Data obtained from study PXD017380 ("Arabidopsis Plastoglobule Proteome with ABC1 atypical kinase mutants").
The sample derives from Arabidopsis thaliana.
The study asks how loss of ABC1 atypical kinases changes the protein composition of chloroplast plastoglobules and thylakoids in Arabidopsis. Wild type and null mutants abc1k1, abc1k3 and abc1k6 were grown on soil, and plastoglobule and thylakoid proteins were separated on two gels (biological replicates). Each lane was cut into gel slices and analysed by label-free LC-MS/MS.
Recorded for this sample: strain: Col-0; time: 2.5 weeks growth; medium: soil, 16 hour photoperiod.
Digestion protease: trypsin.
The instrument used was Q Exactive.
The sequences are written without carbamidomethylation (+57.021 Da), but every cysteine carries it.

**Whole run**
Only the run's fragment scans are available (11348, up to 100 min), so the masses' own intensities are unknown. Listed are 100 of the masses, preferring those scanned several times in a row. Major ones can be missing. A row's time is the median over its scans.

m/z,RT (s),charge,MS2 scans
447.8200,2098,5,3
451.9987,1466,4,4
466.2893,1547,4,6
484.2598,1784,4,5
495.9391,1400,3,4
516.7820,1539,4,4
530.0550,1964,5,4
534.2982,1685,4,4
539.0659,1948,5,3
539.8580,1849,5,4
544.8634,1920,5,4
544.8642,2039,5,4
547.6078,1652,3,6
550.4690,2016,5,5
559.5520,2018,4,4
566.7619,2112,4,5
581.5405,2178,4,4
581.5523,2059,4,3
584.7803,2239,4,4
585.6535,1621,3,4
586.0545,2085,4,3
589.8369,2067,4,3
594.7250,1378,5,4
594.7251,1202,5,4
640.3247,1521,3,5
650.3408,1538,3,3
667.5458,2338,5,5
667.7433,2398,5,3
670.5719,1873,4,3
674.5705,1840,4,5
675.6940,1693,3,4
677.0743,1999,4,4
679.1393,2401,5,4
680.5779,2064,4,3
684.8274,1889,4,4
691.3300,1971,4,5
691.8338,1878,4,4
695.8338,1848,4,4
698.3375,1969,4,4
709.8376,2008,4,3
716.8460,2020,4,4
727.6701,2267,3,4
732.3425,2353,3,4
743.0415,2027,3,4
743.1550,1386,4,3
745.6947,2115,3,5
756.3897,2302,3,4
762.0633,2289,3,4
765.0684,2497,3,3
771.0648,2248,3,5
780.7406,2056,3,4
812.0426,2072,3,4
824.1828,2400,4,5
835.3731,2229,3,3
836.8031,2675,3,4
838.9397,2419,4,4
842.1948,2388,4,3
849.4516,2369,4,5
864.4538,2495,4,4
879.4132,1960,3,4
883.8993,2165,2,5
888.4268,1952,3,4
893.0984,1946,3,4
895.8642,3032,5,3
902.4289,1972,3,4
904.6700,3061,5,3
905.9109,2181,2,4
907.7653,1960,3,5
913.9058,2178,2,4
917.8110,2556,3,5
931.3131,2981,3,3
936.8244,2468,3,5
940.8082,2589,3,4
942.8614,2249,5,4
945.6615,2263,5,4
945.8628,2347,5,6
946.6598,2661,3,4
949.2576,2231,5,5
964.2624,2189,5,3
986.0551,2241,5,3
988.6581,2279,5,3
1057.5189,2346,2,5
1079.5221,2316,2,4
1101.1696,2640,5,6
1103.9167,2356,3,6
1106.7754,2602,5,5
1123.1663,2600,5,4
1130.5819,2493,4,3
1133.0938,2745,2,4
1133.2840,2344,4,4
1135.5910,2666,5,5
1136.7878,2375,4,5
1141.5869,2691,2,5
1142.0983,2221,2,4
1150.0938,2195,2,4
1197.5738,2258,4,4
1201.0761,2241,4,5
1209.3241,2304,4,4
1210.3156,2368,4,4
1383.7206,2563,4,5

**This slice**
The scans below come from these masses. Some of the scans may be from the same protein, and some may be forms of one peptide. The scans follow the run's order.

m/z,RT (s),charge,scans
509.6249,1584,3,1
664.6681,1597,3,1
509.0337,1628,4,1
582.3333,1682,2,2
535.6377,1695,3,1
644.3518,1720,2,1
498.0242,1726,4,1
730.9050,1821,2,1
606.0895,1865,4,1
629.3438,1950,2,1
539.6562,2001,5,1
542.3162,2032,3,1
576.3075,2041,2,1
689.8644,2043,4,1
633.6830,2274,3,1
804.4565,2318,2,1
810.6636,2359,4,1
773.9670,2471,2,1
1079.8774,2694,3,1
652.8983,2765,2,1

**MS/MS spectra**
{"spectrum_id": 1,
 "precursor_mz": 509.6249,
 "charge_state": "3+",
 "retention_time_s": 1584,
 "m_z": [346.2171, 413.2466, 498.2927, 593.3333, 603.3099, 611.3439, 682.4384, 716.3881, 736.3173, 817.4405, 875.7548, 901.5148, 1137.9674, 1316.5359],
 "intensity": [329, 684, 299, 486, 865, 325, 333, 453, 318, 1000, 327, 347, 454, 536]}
Peptide: NGKIPTVTIEQAQK (strong, 90%)
Peak assignments:
b4 413.2466
b6-H2O 593.3333
y5 603.3099
b6 611.3439
y6 716.3881
y7 817.4405

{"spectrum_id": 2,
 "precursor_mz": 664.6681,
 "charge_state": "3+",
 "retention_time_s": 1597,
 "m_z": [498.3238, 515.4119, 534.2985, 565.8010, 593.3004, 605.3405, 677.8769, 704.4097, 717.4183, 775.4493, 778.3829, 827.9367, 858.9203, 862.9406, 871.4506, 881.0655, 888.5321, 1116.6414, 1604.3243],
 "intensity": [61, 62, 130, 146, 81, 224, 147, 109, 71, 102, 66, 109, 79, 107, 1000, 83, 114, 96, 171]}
Peptide: SYSGNETHLDLAVASGSKR (very strong, 99%)
Peak assignments:
y5 534.2985
y6 605.3405
y13 2+ 677.8769
y7 704.4097
y8 775.4493
y16 2+ 827.9367
y17-NH3 2+ 862.9406
y17 2+ 871.4506
y9 888.5321
y11 1116.6414

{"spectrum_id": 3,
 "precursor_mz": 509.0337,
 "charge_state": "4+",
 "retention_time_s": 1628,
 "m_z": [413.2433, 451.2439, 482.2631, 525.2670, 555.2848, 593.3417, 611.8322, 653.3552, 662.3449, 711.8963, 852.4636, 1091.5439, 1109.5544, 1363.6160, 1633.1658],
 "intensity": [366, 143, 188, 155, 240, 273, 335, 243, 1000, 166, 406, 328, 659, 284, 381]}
Peptide: NGKIPTVTIEQAQKNYTK (strong, 90%)
Peak assignments:
b4 413.2433
y4 525.2670
y9 2+ 555.2848
b6-H2O 593.3417
y10 2+ 611.8322
y5 653.3552
y11 2+ 662.3449
y12 2+ 711.8963
y7 852.4636
y9-H2O 1091.5439
y9 1109.5544

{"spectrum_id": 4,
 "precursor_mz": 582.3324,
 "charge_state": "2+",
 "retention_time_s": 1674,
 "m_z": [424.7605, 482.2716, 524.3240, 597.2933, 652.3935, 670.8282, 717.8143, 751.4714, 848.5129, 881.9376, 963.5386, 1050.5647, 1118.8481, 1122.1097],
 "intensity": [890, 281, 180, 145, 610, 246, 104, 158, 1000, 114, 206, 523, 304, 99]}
Peptide: ISDPVQVLHR (very strong, 99%)
Peak assignments:
y7 2+ 424.7605
y8 2+ 482.2716
y4 524.3240
y5 652.3935
y6 751.4714
y7 848.5129
y8 963.5386
y9 1050.5647

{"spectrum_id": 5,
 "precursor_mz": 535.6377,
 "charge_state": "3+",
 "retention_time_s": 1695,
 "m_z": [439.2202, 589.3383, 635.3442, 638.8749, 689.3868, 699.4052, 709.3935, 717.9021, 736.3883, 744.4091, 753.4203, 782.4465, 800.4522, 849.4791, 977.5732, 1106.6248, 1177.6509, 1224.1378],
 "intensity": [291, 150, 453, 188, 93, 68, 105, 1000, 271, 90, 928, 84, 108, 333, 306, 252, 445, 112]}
Peptide: VAGTVAEKLTPVYEK (very strong, 99%)
Peak assignments:
y3 439.2202
y10 2+ 589.3383
y5 635.3442
y11 2+ 638.8749
y12 2+ 689.3868
y13-NH3 2+ 709.3935
y13 2+ 717.9021
y6 736.3883
y14-H2O 2+ 744.4091
y14 2+ 753.4203
y7 849.4791
y8 977.5732
y9 1106.6248
y10 1177.6509

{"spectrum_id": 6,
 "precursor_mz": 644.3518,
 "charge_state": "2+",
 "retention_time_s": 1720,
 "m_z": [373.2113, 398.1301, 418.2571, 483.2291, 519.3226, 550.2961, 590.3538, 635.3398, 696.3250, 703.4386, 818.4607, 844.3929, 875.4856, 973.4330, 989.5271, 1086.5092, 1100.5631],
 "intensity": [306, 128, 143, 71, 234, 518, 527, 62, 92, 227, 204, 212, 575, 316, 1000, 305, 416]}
Peptide: GLQNGDIATSAIK (very strong, 99%)
Peak assignments:
int IATS 373.2113
y5 519.3226
y11-H2O 2+ 550.2961
y6 590.3538
precursor-H2O 2+ 635.3398
y7 703.4386
y8 818.4607
y9 875.4856
y10 989.5271
y11-NH3 1100.5631

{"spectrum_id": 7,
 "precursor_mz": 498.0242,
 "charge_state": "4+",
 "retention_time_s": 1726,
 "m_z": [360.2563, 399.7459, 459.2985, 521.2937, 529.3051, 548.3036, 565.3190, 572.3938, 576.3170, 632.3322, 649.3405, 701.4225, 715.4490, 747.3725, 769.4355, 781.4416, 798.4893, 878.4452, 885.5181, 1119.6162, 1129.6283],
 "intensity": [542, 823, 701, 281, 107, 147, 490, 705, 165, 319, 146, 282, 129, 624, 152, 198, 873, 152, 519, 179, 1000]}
Peptide: ELADTTTKPFSPEIVGKR (strong, 90%)
Peak assignments:
y7 2+ 399.7459
y4 459.2985
y10 2+ 565.3190
y5 572.3938
y6 701.4225
y7-NH3 781.4416
y7 798.4893
y8 885.5181
y10 1129.6283

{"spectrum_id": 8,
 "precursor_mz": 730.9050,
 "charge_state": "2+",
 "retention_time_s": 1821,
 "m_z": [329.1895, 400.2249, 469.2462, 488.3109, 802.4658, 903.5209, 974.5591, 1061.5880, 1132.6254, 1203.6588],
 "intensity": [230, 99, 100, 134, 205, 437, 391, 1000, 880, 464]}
Peptide: SGLAASATSQVLVEK (very strong, 99%)
Peak assignments:
b5 400.2249
b6-H2O 469.2462
y4 488.3109
y7 802.4658
y8 903.5209
y9 974.5591
y10 1061.5880
y11 1132.6254
y12 1203.6588

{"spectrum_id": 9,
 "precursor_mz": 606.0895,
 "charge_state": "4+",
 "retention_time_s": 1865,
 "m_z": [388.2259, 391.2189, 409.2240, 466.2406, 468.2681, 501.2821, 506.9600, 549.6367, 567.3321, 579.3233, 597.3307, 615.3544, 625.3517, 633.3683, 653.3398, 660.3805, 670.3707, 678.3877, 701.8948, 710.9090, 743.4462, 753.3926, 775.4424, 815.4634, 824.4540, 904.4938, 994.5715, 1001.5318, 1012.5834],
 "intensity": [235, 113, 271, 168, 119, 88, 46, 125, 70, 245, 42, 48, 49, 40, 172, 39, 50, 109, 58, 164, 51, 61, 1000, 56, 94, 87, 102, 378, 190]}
Peptide: HASIPFKLEKPATPEPVISTMK (strong, 90%)
Peak assignments:
y7 2+ 388.2259
b7 2+ 391.2189
b4 409.2240
y4 466.2406
y9 2+ 501.2821
b15 3+ 549.6367
b10-H2O 2+ 567.3321
y5 579.3233
int PFKLE 615.3544
a6 625.3517
b6 653.3398
b12 2+ 660.3805
y6 678.3877
b13-H2O 2+ 701.8948
b13 2+ 710.9090
int PFKLEK 743.4462
y7 775.4424
y8 904.4938
y9 1001.5318

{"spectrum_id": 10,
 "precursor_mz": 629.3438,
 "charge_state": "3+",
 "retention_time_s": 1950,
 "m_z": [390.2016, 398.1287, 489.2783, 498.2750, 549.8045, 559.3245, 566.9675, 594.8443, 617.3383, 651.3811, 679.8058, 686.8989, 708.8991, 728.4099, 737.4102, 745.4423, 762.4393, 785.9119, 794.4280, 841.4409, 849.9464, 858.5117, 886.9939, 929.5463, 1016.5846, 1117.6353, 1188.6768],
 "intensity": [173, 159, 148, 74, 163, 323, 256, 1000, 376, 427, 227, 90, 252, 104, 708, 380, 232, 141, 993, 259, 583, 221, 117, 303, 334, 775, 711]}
Peptide: GLQNGDIATSAIKQVASGR (very strong, 99%)
Peak assignments:
y5 489.2783
y11 2+ 559.3245
y12 2+ 594.8443
y6 617.3383
y13 2+ 651.3811
y14 2+ 708.8991
y7-NH3 728.4099
y15 2+ 737.4102
y7 745.4423
y16-NH3 2+ 785.9119
y16 2+ 794.4280
y17-NH3 2+ 849.9464
y8 858.5117
y9 929.5463
y10 1016.5846
y11 1117.6353
y12 1188.6768

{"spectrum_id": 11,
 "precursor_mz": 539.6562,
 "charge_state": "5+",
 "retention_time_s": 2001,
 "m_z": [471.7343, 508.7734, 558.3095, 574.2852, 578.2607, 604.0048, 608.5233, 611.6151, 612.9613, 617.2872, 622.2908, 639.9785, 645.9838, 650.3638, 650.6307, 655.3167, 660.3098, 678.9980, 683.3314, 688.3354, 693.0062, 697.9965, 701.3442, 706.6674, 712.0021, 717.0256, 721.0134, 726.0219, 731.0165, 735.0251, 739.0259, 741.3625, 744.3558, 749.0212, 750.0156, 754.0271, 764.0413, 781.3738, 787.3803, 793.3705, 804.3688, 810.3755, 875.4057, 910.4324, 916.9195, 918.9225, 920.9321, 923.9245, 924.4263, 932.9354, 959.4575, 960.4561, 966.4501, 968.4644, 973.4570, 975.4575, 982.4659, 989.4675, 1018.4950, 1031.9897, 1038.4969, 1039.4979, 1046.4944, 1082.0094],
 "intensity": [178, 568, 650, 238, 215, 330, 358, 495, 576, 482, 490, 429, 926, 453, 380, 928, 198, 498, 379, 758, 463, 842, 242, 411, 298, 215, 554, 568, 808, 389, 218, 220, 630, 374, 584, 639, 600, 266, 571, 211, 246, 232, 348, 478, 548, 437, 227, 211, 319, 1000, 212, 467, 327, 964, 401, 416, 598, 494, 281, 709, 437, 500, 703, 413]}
Peptide: no peptide assigned

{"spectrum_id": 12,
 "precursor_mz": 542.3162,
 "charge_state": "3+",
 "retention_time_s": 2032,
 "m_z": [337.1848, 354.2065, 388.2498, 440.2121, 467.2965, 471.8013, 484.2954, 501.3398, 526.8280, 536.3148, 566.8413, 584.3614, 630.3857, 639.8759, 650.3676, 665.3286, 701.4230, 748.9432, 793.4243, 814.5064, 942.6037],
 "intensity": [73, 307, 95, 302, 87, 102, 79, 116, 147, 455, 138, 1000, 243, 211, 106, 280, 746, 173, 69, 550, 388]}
Peptide: QSLEPQKIAELVAAK (very strong, 99%)
Peak assignments:
b4-H2O 440.2121
int PQKI 467.2965
y9 2+ 471.8013
y5 501.3398
y10-H2O 2+ 526.8280
precursor-H2O 3+ 536.3148
y11 2+ 584.3614
y6 630.3857
y12-H2O 2+ 639.8759
b6-H2O 665.3286
y7 701.4230
y14 2+ 748.9432
b7-H2O 793.4243
y8 814.5064
y9 942.6037

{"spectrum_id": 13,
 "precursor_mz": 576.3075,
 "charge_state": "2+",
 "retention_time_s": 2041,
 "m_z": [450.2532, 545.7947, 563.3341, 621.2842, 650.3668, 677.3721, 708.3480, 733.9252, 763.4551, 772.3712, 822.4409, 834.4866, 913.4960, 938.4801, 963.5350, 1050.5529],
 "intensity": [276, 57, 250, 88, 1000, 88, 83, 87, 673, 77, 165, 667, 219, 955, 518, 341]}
Peptide: TSEALSIFQR (very strong, 99%)
Peak assignments:
y3 450.2532
y4 563.3341
y5 650.3668
y6 763.4551
y7 834.4866
y8 963.5350
y9 1050.5529

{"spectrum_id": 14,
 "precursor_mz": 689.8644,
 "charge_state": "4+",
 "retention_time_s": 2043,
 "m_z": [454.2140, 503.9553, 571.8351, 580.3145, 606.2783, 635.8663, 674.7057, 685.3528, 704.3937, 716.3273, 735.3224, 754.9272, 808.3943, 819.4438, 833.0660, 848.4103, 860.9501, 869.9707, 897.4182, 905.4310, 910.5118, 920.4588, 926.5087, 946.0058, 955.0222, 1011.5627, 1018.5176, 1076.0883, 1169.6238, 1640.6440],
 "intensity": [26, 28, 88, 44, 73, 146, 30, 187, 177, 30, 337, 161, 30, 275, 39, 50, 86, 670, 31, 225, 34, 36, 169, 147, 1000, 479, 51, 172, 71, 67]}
Peptide: HAGGPWELGLTETHQTLIANGLRER (strong, 90%)
Peak assignments:
y10 2+ 571.8351
y15 3+ 580.3145
b6 606.2783
y11 2+ 635.8663
y18 3+ 674.7057
precursor-H2O 4+ 685.3528
y12 2+ 704.3937
b7 735.3224
y13 2+ 754.9272
y14 2+ 819.4438
b8 848.4103
y15-H2O 2+ 860.9501
y15 2+ 869.9707
b9 905.4310
y8-H2O 910.5118
y16 2+ 926.5087
y17-H2O 2+ 946.0058
y17 2+ 955.0222
y18 2+ 1011.5627
b10 1018.5176
y19 2+ 1076.0883

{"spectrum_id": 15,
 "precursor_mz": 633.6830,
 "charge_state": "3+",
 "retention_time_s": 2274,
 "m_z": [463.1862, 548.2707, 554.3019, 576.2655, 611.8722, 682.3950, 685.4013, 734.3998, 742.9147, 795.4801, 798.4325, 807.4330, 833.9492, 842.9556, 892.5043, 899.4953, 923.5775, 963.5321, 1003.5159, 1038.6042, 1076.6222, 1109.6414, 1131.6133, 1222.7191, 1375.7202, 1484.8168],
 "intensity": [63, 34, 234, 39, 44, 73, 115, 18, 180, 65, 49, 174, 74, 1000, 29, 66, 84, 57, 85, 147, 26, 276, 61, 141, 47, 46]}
Peptide: TLAEDFLADKLKPFYK (very strong, 99%)
Peak assignments:
int AEDF 463.1862
y4 554.3019
y10 2+ 611.8722
y5 682.3950
y11 2+ 685.4013
y12-NH3 2+ 734.3998
y12 2+ 742.9147
y6 795.4801
y13-H2O 2+ 798.4325
y13 2+ 807.4330
y14-H2O 2+ 833.9492
y14 2+ 842.9556
y15 2+ 899.4953
y7 923.5775
y8 1038.6042
y9 1109.6414
y10 1222.7191
y12 1484.8168

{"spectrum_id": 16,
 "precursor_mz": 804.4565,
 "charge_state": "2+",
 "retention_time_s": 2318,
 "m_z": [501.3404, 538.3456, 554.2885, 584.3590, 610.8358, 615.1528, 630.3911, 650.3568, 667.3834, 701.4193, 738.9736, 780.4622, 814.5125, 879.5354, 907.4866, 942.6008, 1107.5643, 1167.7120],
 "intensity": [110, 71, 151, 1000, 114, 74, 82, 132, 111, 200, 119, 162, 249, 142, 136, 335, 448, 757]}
Compared with scan 12, this peptide measures about 17.03 Da lighter. Recurring here: scan 12's y5, y6, y7, y8, y9 and y11 2+.
Peptide: [Gln->pyro-Glu]-QSLEPQKIAELVAAK (very strong, 99%)
Peak assignments:
y5 501.3404
b10 2+ 554.2885
y11 2+ 584.3590
b11 2+ 610.8358
y6 630.3911
int PQKIAE 667.3834
y7 701.4193
y8 814.5125
b8 907.4866
y9 942.6008
b10 1107.5643
y11 1167.7120

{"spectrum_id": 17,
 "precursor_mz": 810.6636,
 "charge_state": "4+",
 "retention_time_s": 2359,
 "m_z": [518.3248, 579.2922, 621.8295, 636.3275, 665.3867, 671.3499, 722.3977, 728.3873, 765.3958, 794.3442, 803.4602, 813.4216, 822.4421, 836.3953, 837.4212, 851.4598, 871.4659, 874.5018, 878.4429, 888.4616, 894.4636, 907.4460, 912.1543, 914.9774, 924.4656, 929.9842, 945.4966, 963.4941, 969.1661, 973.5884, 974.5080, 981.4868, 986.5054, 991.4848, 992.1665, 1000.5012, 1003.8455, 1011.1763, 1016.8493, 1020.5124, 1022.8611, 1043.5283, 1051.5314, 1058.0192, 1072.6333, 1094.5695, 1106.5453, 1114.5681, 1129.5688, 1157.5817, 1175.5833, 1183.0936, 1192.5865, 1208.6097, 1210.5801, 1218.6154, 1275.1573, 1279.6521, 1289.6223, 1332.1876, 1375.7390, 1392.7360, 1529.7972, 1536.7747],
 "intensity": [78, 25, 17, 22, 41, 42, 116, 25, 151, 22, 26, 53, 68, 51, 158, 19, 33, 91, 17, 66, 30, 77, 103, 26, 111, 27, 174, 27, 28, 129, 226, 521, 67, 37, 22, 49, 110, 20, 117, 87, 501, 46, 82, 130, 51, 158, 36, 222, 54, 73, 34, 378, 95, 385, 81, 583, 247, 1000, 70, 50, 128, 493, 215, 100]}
Peptide: SSGSSTALIAHLDNNELHIANIGDSGFMVIR (very strong, 98%)
Peak assignments:
y5 665.3867
y6 722.3977
y14 2+ 765.3958
y8-NH3 907.4460
y8 924.4656
y26 3+ 945.4966
y27 3+ 974.5080
y9 981.4868
y18 2+ 1000.5012
y30 3+ 1051.5314
y19 2+ 1058.0192
y10 1094.5695
y20 2+ 1114.5681
y21 2+ 1183.0936
y11 1208.6097
y22 2+ 1218.6154
y23 2+ 1275.1573
y12 1279.6521
y13 1392.7360
y14 1529.7972

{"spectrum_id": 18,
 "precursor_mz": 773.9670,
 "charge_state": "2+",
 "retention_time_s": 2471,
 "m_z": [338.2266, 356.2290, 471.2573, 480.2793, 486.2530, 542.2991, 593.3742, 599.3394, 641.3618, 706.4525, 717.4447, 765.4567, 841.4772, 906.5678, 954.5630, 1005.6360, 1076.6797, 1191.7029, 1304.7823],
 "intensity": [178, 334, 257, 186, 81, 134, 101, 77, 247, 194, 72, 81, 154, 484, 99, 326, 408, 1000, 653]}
Peptide: GGKLDAVTVIISFVK (very strong, 99%)
Peak assignments:
b4 356.2290
b5 471.2573
y4 480.2793
b6 542.2991
y5 593.3742
b7 641.3618
y6 706.4525
precursor-NH3 2+ 765.4567
b9 841.4772
y8 906.5678
b10 954.5630
y9 1005.6360
y10 1076.6797
y11 1191.7029
y12 1304.7823

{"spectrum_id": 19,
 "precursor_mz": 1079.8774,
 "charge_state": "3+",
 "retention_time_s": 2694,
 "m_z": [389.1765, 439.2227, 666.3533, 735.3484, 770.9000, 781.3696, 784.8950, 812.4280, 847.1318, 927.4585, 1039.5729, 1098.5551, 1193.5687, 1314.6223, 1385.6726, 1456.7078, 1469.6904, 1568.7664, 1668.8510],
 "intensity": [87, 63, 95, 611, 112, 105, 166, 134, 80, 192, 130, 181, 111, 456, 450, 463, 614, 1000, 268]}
Peptide: LAEVYHVNLEEGDVVIAATDGLFDNLYEK via the M+1 peak (strong, 90%)
Peak assignments:
y3 439.2227
y5 666.3533
b13 2+ 735.3484
y6 781.3696
b14 2+ 784.8950
b7 812.4280
b9 1039.5729
y9 1098.5551
y11 1314.6223
y12 1385.6726
y13 1456.7078
b13 1469.6904
b14 1568.7664
y15 1668.8510

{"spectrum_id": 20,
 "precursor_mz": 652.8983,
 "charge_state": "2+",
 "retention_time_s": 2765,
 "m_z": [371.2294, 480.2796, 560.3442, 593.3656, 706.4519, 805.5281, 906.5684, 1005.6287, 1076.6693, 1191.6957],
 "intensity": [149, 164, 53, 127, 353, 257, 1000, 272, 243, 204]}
Against scan 18, this peptide measures about 242.14 Da lighter. Shared peaks include that scan's y4, y5, y6, y8, y9, y10 and y11.
Peptide: LDAVTVIISFVK (very strong, 99%)
Peak assignments:
int AVTV 371.2294
y4 480.2796
y5 593.3656
y6 706.4519
y7 805.5281
y8 906.5684
y9 1005.6287
y10 1076.6693
y11 1191.6957

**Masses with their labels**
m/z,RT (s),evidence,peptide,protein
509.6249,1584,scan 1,NGKIPTVTIEQAQK,GLU1
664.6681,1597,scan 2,SYSGNETHLDLAVASGSKR,At1g78140
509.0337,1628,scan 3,NGKIPTVTIEQAQKNYTK,GLU1
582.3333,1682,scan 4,ISDPVQVLHR,At4g33500
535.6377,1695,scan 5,VAGTVAEKLTPVYEK,LTI65
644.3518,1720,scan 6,GLQNGDIATSAIK,GLU1
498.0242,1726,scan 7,ELADTTTKPFSPEIVGKR,CARB
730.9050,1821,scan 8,SGLAASATSQVLVEK,CARB
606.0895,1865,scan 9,HASIPFKLEKPATPEPVISTMK,PDIL1-3
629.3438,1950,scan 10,GLQNGDIATSAIKQVASGR,GLU1
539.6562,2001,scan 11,not assigned,-
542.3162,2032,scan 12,QSLEPQKIAELVAAK,At4g33500
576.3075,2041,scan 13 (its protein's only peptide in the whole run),TSEALSIFQR,ER membrane protein complex subunit 1 (A0A7G2FBW7) (rests on one peptide)
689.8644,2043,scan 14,HAGGPWELGLTETHQTLIANGLRER,GLU1
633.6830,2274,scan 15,TLAEDFLADKLKPFYK,PDIL1-3
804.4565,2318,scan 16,[Gln->pyro-Glu]-QSLEPQKIAELVAAK,At4g33500
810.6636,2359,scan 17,SSGSSTALIAHLDNNELHIANIGDSGFMVIR,At4g33500
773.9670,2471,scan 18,GGKLDAVTVIISFVK,At4g33500
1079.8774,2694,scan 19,LAEVYHVNLEEGDVVIAATDGLFDNLYEK via the M+1 peak,At4g33500
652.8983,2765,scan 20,LDAVTVIISFVK,At4g33500

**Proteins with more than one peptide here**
- Scans 1, 3, 6, 10 and 14: 5 peptides of Ferredoxin-dependent glutamate synthase 1, chloroplastic/mitochondrial (GLU1, Q9ZNZ7). These scans cover residues 798-815, 1031-1049 and 1175-1199 of its 1622 residues.
- Scans 4, 12, 16, 17, 18, 19 and 20: 6 peptides of Probable protein phosphatase 2C 62 (At4g33500, Q93V88). These scans cover residues 548-557, 564-594, 624-652, 664-678 and 706-720 of its 724 residues.
- Scans 7 and 8: 2 peptides of Carbamoyl phosphate synthase arginine-specific large chain, chloroplastic (CARB, Q42601). These scans cover residues 78-95 and 286-300 of its 1187 residues.
- Scans 9 and 15: 2 peptides of Protein disulfide isomerase-like 1-3 (PDIL1-3, Q8VX13). These scans cover residues 412-427 and 544-565 of its 579 residues.